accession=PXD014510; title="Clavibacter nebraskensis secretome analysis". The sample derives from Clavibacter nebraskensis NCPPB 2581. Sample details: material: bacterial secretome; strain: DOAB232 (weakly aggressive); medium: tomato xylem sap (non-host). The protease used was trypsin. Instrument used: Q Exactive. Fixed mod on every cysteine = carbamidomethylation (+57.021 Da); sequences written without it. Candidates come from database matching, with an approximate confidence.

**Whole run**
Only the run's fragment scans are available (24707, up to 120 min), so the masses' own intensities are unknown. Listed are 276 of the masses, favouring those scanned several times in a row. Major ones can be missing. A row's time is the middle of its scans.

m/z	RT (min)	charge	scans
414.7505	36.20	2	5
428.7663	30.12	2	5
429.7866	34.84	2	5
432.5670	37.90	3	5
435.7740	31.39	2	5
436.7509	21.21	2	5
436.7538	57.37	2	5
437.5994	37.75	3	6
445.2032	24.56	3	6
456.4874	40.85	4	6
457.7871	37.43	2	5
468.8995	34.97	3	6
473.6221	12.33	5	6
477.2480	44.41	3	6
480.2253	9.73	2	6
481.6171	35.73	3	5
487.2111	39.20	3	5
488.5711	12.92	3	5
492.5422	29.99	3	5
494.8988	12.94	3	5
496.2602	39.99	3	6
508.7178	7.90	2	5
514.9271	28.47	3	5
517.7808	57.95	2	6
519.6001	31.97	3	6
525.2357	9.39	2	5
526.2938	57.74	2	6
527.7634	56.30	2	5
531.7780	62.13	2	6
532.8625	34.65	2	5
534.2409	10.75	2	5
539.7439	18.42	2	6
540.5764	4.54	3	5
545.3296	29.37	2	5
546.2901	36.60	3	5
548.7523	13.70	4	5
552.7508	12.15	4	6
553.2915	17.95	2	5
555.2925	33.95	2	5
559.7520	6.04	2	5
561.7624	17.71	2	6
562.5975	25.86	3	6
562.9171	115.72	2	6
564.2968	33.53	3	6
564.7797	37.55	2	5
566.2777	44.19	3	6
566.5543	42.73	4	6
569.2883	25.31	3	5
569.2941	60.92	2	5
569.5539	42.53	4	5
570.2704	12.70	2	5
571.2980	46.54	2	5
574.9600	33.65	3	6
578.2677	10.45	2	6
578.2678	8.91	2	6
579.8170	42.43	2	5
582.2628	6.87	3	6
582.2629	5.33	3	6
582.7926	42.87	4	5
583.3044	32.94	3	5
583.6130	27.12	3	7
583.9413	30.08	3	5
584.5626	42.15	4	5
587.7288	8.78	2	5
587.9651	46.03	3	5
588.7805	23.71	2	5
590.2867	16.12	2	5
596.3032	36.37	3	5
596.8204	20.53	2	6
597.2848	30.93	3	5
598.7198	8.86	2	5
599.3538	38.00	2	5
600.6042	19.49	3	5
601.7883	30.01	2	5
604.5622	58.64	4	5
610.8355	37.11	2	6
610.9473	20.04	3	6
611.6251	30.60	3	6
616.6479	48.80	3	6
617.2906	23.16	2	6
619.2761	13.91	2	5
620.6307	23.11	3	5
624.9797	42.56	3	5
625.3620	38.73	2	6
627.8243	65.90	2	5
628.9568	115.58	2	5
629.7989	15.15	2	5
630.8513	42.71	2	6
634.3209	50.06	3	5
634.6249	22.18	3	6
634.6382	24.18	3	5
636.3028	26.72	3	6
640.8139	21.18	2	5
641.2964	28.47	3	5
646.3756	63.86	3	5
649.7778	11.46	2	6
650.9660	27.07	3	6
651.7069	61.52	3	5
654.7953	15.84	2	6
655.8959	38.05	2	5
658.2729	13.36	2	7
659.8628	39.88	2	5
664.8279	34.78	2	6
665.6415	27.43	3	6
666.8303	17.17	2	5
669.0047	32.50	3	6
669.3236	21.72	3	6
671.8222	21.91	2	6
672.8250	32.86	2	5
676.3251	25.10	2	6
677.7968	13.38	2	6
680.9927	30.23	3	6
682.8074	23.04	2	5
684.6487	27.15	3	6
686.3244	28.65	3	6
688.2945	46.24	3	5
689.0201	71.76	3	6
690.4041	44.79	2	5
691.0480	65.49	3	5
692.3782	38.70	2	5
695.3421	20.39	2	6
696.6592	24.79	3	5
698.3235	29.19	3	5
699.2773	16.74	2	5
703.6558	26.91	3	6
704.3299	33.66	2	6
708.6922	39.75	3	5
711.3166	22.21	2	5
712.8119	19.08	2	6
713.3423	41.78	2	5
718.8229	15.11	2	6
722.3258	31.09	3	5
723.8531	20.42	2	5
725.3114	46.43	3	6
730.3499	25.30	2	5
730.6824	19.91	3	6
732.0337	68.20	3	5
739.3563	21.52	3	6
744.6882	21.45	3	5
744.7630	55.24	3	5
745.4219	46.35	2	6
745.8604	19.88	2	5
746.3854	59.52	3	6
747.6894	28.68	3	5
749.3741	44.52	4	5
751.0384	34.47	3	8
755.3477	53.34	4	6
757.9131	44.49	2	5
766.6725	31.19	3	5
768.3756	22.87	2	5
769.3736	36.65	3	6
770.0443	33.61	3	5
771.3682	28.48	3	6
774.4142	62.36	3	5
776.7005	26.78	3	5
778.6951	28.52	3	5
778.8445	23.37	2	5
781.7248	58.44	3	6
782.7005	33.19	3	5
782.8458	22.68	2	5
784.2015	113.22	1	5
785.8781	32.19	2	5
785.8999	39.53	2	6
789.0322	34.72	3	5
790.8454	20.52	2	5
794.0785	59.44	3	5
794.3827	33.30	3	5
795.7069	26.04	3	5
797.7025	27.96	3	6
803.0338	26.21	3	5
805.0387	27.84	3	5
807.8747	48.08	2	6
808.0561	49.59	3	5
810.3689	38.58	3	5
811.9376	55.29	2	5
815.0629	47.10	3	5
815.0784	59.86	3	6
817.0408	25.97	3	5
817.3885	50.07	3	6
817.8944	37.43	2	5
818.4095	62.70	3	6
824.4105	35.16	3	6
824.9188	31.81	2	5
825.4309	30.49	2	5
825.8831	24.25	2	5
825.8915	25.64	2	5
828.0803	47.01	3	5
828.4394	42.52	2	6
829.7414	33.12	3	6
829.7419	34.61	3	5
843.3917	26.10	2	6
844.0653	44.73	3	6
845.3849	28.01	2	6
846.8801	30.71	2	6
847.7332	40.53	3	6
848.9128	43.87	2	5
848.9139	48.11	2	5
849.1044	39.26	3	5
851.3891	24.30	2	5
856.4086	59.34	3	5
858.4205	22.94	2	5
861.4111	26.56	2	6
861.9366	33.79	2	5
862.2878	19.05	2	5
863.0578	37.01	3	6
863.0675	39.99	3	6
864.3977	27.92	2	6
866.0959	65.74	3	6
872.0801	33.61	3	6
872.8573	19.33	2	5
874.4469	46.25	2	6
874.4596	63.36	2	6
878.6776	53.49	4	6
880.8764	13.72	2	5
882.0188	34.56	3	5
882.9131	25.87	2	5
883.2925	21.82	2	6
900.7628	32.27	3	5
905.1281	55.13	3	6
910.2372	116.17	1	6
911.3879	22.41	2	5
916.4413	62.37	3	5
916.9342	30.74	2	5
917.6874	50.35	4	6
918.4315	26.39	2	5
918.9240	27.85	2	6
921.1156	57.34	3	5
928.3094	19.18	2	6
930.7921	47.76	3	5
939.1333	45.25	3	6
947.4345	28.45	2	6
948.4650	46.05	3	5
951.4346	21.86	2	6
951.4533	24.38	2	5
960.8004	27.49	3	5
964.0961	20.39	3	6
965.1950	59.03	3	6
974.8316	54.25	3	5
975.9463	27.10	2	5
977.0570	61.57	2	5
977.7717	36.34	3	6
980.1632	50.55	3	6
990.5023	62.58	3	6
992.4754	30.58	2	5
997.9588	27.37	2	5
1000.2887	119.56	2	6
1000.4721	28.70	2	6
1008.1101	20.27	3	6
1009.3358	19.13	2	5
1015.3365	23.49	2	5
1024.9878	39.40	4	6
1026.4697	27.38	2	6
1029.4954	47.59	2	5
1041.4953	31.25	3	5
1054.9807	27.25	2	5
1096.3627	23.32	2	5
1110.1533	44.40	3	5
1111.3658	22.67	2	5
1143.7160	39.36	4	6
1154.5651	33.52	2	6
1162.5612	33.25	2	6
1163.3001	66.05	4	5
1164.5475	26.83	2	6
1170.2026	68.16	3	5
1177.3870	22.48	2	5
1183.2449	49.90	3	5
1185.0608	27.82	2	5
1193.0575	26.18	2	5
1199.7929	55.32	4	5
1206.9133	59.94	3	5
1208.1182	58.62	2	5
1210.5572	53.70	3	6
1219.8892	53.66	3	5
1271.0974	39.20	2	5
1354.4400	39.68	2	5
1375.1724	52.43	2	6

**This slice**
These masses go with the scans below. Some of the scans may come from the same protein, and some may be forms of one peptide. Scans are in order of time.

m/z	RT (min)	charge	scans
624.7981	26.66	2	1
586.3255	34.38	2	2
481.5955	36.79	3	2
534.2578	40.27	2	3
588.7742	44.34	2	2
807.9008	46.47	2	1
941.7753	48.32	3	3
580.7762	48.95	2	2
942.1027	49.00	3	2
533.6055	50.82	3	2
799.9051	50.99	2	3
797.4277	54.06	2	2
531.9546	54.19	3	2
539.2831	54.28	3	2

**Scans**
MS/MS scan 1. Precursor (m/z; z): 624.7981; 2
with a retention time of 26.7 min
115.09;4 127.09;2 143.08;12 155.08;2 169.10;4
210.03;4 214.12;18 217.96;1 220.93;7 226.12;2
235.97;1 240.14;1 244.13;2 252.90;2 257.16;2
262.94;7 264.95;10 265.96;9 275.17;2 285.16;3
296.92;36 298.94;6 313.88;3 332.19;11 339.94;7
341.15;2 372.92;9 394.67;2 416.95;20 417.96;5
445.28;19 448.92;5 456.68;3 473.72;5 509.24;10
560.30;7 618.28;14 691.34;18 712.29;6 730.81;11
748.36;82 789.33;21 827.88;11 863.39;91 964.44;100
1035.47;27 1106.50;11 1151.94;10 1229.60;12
Peak assignments:
y(3) 275.17
y(4) 332.19
y(5) 445.28
y(6) 560.30
y(7) 691.34
y(8) 748.36
y(9) 863.39
y(10) 964.44
y(11) 1035.47
y(12) 1106.50
b(2) 143.08
b(3) 214.12
b(4) 285.16
y(3)-18 257.16
y(10)-18^2 473.72
y(11)-18^2 509.24
a(2) 115.09
int. AAT-18 226.12
int. AAT 244.13
Leading candidate: AAAATDGMDLGGAK
Certainty: 99%

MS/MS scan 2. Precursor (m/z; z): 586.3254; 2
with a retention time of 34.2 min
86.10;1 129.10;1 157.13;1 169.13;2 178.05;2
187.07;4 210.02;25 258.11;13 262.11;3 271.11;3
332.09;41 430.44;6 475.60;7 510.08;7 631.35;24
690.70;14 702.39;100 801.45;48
Peak assignments:
y(5) 631.35
y(6) 702.39
y(7) 801.45
b(2) 187.07
b(3) 258.11
imm L/I 86.10
Leading candidate: GEALVASLQQR
Certainty: 99%

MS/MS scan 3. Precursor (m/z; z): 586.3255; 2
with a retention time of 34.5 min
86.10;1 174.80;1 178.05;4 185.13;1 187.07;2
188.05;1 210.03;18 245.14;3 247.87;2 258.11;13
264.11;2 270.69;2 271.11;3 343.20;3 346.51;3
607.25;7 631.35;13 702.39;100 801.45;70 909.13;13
Same precursor as scan 2 and at about the same time. Shared peaks include that scan's b(2), b(3), y(5), y(6) and y(7).
Peak assignments:
y(5) 631.35
y(6) 702.39
y(7) 801.45
b(2) 187.07
b(3) 258.11
int. AL 185.13
imm L/I 86.10
Leading candidate: GEALVASLQQR
Certainty: 99%

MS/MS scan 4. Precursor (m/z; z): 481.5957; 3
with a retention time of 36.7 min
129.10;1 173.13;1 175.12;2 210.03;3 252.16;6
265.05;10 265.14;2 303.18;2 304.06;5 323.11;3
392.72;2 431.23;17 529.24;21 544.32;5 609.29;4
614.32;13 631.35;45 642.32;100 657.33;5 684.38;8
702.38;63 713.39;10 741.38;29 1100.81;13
Relative to scan 3, this peptide measures about 271.13 Da heavier. Recurring here: scan 3's y(5) and y(6). Shifted by that mass: that scan's b(3) to 529.24 (b(5) here).
Peak assignments:
y(1) 175.12
y(2) 303.18
y(3) 431.23
y(4) 544.32
y(5) 631.35
y(6) 702.38
b(5) 529.24
b(6) 642.32
b(7) 741.38
y(5)-17 614.32
y(6)-18 684.38
y(7)-17^2 392.72
Leading candidate: DRGEALVASLQQR
Certainty: 99%

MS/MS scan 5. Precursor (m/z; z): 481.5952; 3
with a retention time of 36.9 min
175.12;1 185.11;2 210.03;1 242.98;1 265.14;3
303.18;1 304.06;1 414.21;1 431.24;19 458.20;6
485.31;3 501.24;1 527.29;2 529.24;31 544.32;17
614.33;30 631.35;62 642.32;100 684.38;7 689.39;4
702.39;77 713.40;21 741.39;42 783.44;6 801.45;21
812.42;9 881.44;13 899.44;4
The same precursor as scan 4 and at about the same time. The peaks in common include that scan's b(6), b(7), y(1), y(2), y(3), y(4), y(5) and y(6).
Peak assignments:
y(1) 175.12
y(2) 303.18
y(3) 431.24
y(4) 544.32
y(5) 631.35
y(6) 702.39
y(7) 801.45
b(4) 458.20
b(5) 529.24
b(6) 642.32
b(7) 741.39
b(8) 812.42
y(3)-17 414.21
y(4)-17 527.29
y(5)-17 614.33
y(6)-18 684.38
b(9)-18 881.44
a(5) 501.24
a(7) 713.40
Leading candidate: DRGEALVASLQQR
Certainty: 99%

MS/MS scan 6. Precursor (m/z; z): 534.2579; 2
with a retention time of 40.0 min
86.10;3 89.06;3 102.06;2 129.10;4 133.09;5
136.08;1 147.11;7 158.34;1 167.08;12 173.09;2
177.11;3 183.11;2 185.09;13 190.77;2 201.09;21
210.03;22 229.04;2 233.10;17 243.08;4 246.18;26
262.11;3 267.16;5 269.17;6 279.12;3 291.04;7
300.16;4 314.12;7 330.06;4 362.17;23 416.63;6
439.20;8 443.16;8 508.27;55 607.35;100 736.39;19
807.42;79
Peak assignments:
y(1) 147.11
y(2) 246.18
y(4) 508.27
y(5) 607.35
y(6) 736.39
y(7) 807.42
y(1)-18 129.10
b(2)-18 243.08
b(3)-18 314.12
b(4)-18 443.16
a(1) 102.06
a(2) 233.10
int. AE-28 173.09
int. AE 201.09
int. VFD 362.17
Leading candidate: EMAEVFDVK
Certainty: 99%

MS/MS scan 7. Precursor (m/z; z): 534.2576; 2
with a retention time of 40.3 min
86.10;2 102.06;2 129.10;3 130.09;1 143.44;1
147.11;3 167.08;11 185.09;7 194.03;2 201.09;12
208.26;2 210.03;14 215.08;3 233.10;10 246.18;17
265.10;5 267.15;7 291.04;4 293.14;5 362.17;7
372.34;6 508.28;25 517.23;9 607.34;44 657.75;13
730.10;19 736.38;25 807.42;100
Same precursor as scan 6 and at about the same time. Recurring here: that scan's y(1), y(2), y(4), y(5), y(6) and y(7).
Peak assignments:
y(1) 147.11
y(2) 246.18
y(4) 508.28
y(5) 607.34
y(6) 736.38
y(7) 807.42
y(1)-18 129.10
y(1)-17 130.09
a(1) 102.06
a(2) 233.10
int. AE 201.09
int. VFD 362.17
Leading candidate: EMAEVFDVK
Certainty: 99%

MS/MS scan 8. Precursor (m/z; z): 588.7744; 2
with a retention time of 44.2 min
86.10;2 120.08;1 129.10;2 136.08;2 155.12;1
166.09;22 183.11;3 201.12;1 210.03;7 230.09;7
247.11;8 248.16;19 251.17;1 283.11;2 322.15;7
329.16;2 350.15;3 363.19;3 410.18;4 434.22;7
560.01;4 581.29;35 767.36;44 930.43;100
Peak assignments:
y(2) 248.16
y(3) 363.19
y(4) 434.22
y(5) 581.29
y(6) 767.36
y(7) 930.43
b(2) 247.11
b(3) 410.18
y(1)-18 129.10
b(2)-64 183.11
int. YW-28 322.15
int. YW 350.15
imm F 120.08
imm Y 136.08
Leading candidate: VM(+15.99)YWFADTK
Certainty: 99%

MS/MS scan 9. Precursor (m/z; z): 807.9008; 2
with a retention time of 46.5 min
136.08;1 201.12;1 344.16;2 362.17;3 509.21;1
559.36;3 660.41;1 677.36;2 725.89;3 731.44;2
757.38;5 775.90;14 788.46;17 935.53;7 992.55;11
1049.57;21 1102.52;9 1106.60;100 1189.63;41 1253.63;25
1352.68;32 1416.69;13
Peak assignments:
y(5) 559.36
y(6) 660.41
y(7) 731.44
y(8) 788.46
y(9) 935.53
y(10) 992.55
y(11) 1049.57
y(12) 1106.60
y(13) 1253.63
y(14) 1416.69
y(15)^2 757.38
b(3) 362.17
b(4) 509.21
y(13)-64 1189.63
b(3)-18 344.16
precursor-64^2 775.90
int. LS 201.12
imm Y 136.08
Leading candidate: TPYM(+15.99)GGGFGATALLSR
Certainty: 99%

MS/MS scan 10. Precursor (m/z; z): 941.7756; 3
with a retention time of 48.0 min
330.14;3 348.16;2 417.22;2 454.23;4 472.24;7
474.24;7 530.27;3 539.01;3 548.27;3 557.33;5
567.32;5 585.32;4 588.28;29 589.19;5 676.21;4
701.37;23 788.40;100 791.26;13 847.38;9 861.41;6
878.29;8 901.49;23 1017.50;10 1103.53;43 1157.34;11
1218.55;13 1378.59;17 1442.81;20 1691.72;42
Peak assignments:
y(4) 417.22
y(5) 474.24
y(6) 588.28
y(7) 701.37
y(8) 788.40
y(9) 901.49
y(11) 1103.53
y(12) 1218.55
y(13) 1378.59
y(16) 1691.72
b(5) 472.24
b(6) 585.32
b(5)-18 454.23
b(6)-18 567.32
a(6) 557.33
int. PSY-18 330.14
int. PSY 348.16
int. PSYLS 548.27
int. PTDCD 589.19
Leading candidate: LAETGIPSYLSPTDCDSDISINGGGQR
Certainty: 90%

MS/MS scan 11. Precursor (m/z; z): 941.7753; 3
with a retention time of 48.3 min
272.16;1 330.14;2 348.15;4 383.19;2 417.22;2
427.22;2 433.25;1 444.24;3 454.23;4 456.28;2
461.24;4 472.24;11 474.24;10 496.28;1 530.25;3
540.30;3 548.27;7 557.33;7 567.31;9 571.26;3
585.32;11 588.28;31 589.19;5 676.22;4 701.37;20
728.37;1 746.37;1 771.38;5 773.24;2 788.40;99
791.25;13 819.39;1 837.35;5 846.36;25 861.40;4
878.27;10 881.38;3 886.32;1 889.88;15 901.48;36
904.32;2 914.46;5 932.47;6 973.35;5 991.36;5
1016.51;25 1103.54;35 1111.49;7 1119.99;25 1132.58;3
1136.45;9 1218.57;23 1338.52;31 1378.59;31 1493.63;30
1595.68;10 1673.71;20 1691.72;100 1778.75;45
Same precursor as scan 10 and at about the same time. The peaks in common include that scan's y(6), y(7), y(8), y(9), y(11), y(12), y(13) and y(16).
Peak assignments:
y(4) 417.22
y(5) 474.24
y(6) 588.28
y(7) 701.37
y(8) 788.40
y(9) 901.48
y(10) 1016.51
y(11) 1103.54
y(12) 1218.57
y(13) 1378.59
y(14) 1493.63
y(16) 1691.72
y(16)^2 846.36
y(17) 1778.75
y(17)^2 889.88
y(21)^2 1119.99
b(5) 472.24
b(6) 585.32
b(9) 932.47
b(11) 1132.58
y(6)-17 571.26
y(8)-17 771.38
y(16)-18 1673.71
y(16)-18^2 837.35
y(21)-17^2 1111.49
b(5)-18 454.23
b(6)-18 567.31
b(9)-18 914.46
a(5) 444.24
a(6) 557.33
int. TGI 272.16
int. PSY-18 330.14
int. PSY 348.15
int. IPSY 461.24
int. PSYLS 548.27
int. PTDCD 589.19
int. PTDCDS 676.22
Leading candidate: LAETGIPSYLSPTDCDSDISINGGGQR
Certainty: 99%

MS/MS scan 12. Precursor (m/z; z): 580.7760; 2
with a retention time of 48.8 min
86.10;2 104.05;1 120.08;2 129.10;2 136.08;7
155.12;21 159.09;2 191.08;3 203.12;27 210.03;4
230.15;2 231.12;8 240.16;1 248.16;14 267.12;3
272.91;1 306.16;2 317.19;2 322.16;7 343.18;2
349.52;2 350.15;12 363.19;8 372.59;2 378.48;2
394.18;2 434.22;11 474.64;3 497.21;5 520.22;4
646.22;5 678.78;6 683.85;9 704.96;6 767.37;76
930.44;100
Relative to scan 8, the neutral mass is about 16.00 Da lighter. The peaks in common include scan 8's y(2), y(3), y(4), y(6) and y(7). Moved by the same mass: scan 8's b(2) to 231.12, b(3) to 394.18.
Peak assignments:
y(2) 248.16
y(3) 363.19
y(4) 434.22
y(6) 767.37
y(7) 930.44
b(2) 231.12
b(3) 394.18
y(1)-18 129.10
y(2)-18 230.15
a(2) 203.12
int. YW-28 322.16
int. YW 350.15
int. YWF 497.21
int. WFAD 520.22
imm M 104.05
imm F 120.08
imm Y 136.08
imm W 159.09
Leading candidate: VMYWFADTK
Certainty: 99%

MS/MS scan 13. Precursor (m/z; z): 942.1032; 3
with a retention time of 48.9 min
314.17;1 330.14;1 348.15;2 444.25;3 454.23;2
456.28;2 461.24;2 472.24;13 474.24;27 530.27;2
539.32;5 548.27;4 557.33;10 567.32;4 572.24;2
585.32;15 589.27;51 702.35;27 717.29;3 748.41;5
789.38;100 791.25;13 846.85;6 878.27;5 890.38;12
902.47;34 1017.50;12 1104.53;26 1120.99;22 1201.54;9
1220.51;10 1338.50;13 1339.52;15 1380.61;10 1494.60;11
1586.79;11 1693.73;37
Compared with scan 10, this peptide measures about 0.98 Da heavier. Shared peaks include scan 10's b(5), b(6) and y(5). Moved by the same mass: that scan's y(6) to 589.27, y(7) to 702.35, y(8) to 789.38, y(9) to 902.47, y(11) to 1104.53.
Peak assignments:
y(5) 474.24
y(6) 589.27
y(7) 702.35
y(8) 789.38
y(9) 902.47
y(10) 1017.50
y(11) 1104.53
y(14) 1494.60
y(16)^2 846.85
y(17)^2 890.38
b(3) 314.17
b(5) 472.24
b(6) 585.32
y(6)-17 572.24
y(12)-18 1201.54
b(5)-18 454.23
b(6)-18 567.32
a(5) 444.25
a(6) 557.33
int. PSY-18 330.14
int. PSY 348.15
int. IPSY 461.24
int. PSYLS 548.27
Leading candidate: LAETGIPSYLSPTDCDSDISIN(+0.98)GGGQR
Certainty: 99%

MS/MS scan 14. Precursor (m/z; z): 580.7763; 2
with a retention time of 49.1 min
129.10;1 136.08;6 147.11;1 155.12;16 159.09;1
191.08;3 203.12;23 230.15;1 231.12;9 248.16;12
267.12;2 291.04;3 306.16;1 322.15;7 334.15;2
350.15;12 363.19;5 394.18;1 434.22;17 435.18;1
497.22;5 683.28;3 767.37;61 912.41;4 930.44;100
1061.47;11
Same precursor as scan 12 and at about the same time. The peaks in common include that scan's b(2), b(3), y(2), y(3), y(4), y(6) and y(7).
Peak assignments:
y(1) 147.11
y(2) 248.16
y(3) 363.19
y(4) 434.22
y(6) 767.37
y(7) 930.44
y(8) 1061.47
b(2) 231.12
b(3) 394.18
y(1)-18 129.10
y(2)-18 230.15
y(7)-18 912.41
a(2) 203.12
int. WF-28 306.16
int. YW-28 322.15
int. WF 334.15
int. YW 350.15
int. YWF 497.22
imm Y 136.08
imm W 159.09
Leading candidate: VMYWFADTK
Certainty: 99%

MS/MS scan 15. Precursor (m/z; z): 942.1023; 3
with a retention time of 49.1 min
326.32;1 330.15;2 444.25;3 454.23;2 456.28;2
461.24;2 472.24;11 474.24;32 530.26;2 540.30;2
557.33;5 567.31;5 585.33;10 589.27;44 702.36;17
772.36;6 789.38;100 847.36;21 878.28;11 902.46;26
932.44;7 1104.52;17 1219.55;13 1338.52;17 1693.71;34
The same precursor as scan 13 and at about the same time. The peaks in common include that scan's b(5), b(6), y(5), y(6), y(7), y(8), y(9) and y(11).
Peak assignments:
y(5) 474.24
y(6) 589.27
y(7) 702.36
y(8) 789.38
y(9) 902.46
y(11) 1104.52
y(12) 1219.55
b(5) 472.24
b(6) 585.33
y(8)-17 772.36
b(5)-18 454.23
b(6)-18 567.31
a(5) 444.25
a(6) 557.33
int. IPSY 461.24
Leading candidate: LAETGIPSYLSPTDCDSDISIN(+0.98)GGGQR
Certainty: 90%

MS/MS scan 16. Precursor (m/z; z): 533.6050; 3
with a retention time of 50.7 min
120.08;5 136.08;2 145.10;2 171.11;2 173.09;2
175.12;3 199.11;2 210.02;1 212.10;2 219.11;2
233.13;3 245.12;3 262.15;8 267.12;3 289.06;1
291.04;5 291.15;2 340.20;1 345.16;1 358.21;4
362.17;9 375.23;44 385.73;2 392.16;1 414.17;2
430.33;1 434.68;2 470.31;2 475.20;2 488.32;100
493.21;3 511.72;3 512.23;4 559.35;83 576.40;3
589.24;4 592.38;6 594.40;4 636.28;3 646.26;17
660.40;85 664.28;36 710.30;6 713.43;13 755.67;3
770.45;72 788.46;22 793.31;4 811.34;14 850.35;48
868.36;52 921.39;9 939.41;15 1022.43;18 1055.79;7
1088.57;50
Compared with scan 9, this peptide measures about 15.99 Da lighter. The peaks in common include scan 9's b(3), y(5), y(6) and y(8). Shifted by that mass: that scan's b(4) to 493.21.
Peak assignments:
y(1) 175.12
y(2) 262.15
y(3) 375.23
y(4) 488.32
y(5) 559.35
y(6) 660.40
y(8) 788.46
b(2) 199.11
b(3) 362.17
b(4) 493.21
b(7) 664.28
b(8) 811.34
b(9) 868.36
b(10) 939.41
y(2)-17 245.12
y(3)-17 358.21
y(4)-18 470.31
y(7)-18 713.43
y(8)-18 770.45
y(8)-18^2 385.73
y(12)-18 1088.57
b(4)-18 475.20
b(6)-18 589.24
b(7)-18 646.26
b(9)-18 850.35
b(10)-18 921.39
b(11)-18 1022.43
a(2) 171.11
a(7) 636.28
int. AT-28 145.10
int. AT 173.09
int. PYM 392.16
imm F 120.08
imm Y 136.08
Leading candidate: TPYMGGGFGATALLSR
Certainty: 99%

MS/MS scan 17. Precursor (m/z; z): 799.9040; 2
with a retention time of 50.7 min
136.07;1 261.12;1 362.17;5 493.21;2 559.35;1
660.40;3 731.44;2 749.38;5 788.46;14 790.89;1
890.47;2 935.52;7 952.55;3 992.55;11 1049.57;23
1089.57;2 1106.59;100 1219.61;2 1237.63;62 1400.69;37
Same neutral mass as scan 16, at another charge and at about the same time. The peaks in common include scan 16's b(3), b(4), y(5), y(6) and y(8).
Peak assignments:
y(5) 559.35
y(6) 660.40
y(7) 731.44
y(8) 788.46
y(9) 935.52
y(10) 992.55
y(11) 1049.57
y(12) 1106.59
y(13) 1237.63
y(14) 1400.69
y(15)^2 749.38
b(3) 362.17
b(4) 493.21
y(12)-17 1089.57
y(13)-18 1219.61
precursor-18^2 790.89
int. PY 261.12
imm Y 136.07
Leading candidate: TPYMGGGFGATALLSR
Certainty: 99%

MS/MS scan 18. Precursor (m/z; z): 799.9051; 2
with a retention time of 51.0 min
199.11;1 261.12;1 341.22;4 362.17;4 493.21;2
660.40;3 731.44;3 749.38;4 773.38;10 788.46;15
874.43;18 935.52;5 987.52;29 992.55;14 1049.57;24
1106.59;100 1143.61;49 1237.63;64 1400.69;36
The same precursor as scan 17 and at about the same time. Shared peaks include scan 17's y(8), y(9), y(10), y(11), y(12), y(13), y(14) and y(15)^2.
Peak assignments:
y(6) 660.40
y(7) 731.44
y(8) 788.46
y(9) 935.52
y(10) 992.55
y(11) 1049.57
y(12) 1106.59
y(13) 1237.63
y(14) 1400.69
y(15)^2 749.38
b(2) 199.11
b(3) 362.17
b(4) 493.21
int. PY 261.12
Leading candidate: TPYMGGGFGATALLSR
Certainty: 99%
Likely co-fragmented peptide: LINIGVLTGQNGEIR (2+, m/z 798.96): b(3) 341.22, y(7) 773.38, y(8) 874.43, y(9) 987.52, y(11) 1143.61

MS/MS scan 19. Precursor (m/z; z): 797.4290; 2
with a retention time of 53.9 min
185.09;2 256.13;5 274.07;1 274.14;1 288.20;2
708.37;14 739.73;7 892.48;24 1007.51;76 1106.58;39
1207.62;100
Peak assignments:
y(2) 288.20
y(5) 708.37
y(7) 892.48
y(8) 1007.51
y(9) 1106.58
y(10) 1207.62
b(3) 274.14
b(2)-18 185.09
b(3)-18 256.13
Leading candidate: TTALTVDALYQEIR
Certainty: 99%

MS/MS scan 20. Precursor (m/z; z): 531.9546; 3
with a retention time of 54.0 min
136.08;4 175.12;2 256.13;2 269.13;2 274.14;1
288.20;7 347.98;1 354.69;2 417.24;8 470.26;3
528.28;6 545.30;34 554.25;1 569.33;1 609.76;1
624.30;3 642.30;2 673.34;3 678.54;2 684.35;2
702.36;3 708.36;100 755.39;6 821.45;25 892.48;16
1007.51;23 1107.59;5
The same neutral mass as scan 19, at another charge and at about the same time. The peaks in common include scan 19's b(3), y(2), y(5), y(7) and y(8).
Peak assignments:
y(1) 175.12
y(2) 288.20
y(3) 417.24
y(4) 545.30
y(5) 708.36
y(5)^2 354.69
y(6) 821.45
y(7) 892.48
y(8) 1007.51
b(3) 274.14
b(7) 702.36
y(4)-17 528.28
b(3)-18 256.13
b(5)-18 470.26
b(6)-18 569.33
b(7)-18 684.35
b(8)-18 755.39
imm Y 136.08
Leading candidate: TTALTVDALYQEIR
Certainty: 99%

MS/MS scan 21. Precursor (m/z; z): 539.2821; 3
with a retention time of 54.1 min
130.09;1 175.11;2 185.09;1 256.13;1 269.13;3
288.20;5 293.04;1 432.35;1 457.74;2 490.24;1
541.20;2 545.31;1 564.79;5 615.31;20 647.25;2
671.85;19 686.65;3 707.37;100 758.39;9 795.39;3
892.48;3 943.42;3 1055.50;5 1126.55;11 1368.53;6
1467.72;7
Relative to scan 20, the neutral mass is about 21.98 Da heavier. Shared peaks include scan 20's y(2), y(4) and y(7).
Peak assignments:
y(2) 288.20
y(4) 545.31
y(7) 892.48
y(9)^2 564.79
y(10)^2 615.31
y(11)^2 671.85
y(12)^2 707.37
b(8) 795.39
b(2)-18 185.09
b(3)-18 256.13
a(2) 175.11
Leading candidate: TTALTVDALYQEIR + a sodium ion in place of a proton (+21.982 Da) (site open)
Certainty: 90%

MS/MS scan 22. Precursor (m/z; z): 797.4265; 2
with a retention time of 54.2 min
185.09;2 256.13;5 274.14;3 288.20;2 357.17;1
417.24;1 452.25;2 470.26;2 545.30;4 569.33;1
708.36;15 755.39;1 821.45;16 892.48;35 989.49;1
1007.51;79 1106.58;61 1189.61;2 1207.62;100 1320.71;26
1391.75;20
The same neutral mass as scan 20, in a different charge state and at about the same time. The peaks in common include that scan's b(3), y(2), y(3), y(4), y(5), y(6), y(7) and y(8).
Peak assignments:
y(2) 288.20
y(3) 417.24
y(4) 545.30
y(5) 708.36
y(6) 821.45
y(7) 892.48
y(8) 1007.51
y(9) 1106.58
y(10) 1207.62
y(11) 1320.71
y(12) 1391.75
b(3) 274.14
y(10)-18 1189.61
b(2)-18 185.09
b(3)-18 256.13
b(5)-18 470.26
b(6)-18 569.33
b(8)-18 755.39
Leading candidate: TTALTVDALYQEIR
Certainty: 99%

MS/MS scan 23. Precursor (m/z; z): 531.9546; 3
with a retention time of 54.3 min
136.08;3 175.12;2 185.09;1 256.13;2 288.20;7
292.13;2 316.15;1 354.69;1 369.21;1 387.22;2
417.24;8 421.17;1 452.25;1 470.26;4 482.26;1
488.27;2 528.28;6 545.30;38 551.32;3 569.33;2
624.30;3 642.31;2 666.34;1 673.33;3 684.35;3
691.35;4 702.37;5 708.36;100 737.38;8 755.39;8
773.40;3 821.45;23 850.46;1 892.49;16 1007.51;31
The same precursor as scan 20 and at about the same time. Shared peaks include scan 20's y(2), y(3), y(4), y(5), y(5)^2, y(6), y(7) and y(8).
Peak assignments:
y(1) 175.12
y(2) 288.20
y(3) 417.24
y(4) 545.30
y(5) 708.36
y(5)^2 354.69
y(6) 821.45
y(7) 892.49
y(8) 1007.51
b(4) 387.22
b(5) 488.27
b(7) 702.37
b(8) 773.40
y(4)-17 528.28
y(5)-17 691.35
b(2)-18 185.09
b(3)-18 256.13
b(4)-18 369.21
b(5)-18 470.26
b(6)-18 569.33
b(7)-18 684.35
b(8)-18 755.39
int. YQ 292.13
int. TVD 316.15
int. YQE 421.17
imm Y 136.08
Leading candidate: TTALTVDALYQEIR
Certainty: 99%

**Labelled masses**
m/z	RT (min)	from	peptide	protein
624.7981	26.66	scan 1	AAAATDGMDLGGAK	Fe3+-siderophore ABC transporter,substrate binding protein (A0AAI8ZG53)
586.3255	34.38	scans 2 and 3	GEALVASLQQR	Fe3+-siderophore ABC transporter,substrate binding protein (A0AAI8ZG53)
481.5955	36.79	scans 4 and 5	DRGEALVASLQQR	Fe3+-siderophore ABC transporter,substrate binding protein (A0AAI8ZG53)
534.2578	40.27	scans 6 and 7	EMAEVFDVK	Fe3+-siderophore ABC transporter,substrate binding protein (A0AAI8ZG53)
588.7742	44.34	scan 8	VM(+15.99)YWFADTK	Fe3+-siderophore ABC transporter,substrate binding protein (A0AAI8ZG53)
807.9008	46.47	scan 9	TPYM(+15.99)GGGFGATALLSR	Fe3+-siderophore ABC transporter,substrate binding protein (A0AAI8ZG53)
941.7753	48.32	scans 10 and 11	LAETGIPSYLSPTDCDSDISINGGGQR	Fe3+-siderophore ABC transporter,substrate binding protein (A0AAI8ZG53)
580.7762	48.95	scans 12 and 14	VMYWFADTK	Fe3+-siderophore ABC transporter,substrate binding protein (A0AAI8ZG53)
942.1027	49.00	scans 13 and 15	LAETGIPSYLSPTDCDSDISIN(+0.98)GGGQR	Fe3+-siderophore ABC transporter,substrate binding protein (A0AAI8ZG53)
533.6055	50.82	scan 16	TPYMGGGFGATALLSR	Fe3+-siderophore ABC transporter,substrate binding protein (A0AAI8ZG53)
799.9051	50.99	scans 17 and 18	TPYMGGGFGATALLSR	Fe3+-siderophore ABC transporter,substrate binding protein (A0AAI8ZG53)
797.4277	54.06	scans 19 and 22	TTALTVDALYQEIR	Fe3+-siderophore ABC transporter,substrate binding protein (A0AAI8ZG53)
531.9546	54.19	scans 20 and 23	TTALTVDALYQEIR	Fe3+-siderophore ABC transporter,substrate binding protein (A0AAI8ZG53)
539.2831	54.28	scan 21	TTALTVDALYQEIR and a sodium ion in place of a proton (+21.982 Da), position not fixed by the fragments	Fe3+-siderophore ABC transporter,substrate binding protein (A0AAI8ZG53)

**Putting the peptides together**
- Scans 1, 2, 3, 4, 5, 6, 7, 8, 9, 10, 11, 12, 13, 14, 15, 16, 17, 18, 19, 20, 21, 22 and 23: 8 peptides of Fe3+-siderophore ABC transporter,substrate binding protein (CMN_00335, A0AAI8ZG53). These scans cover residues 146-247 of its 349 residues.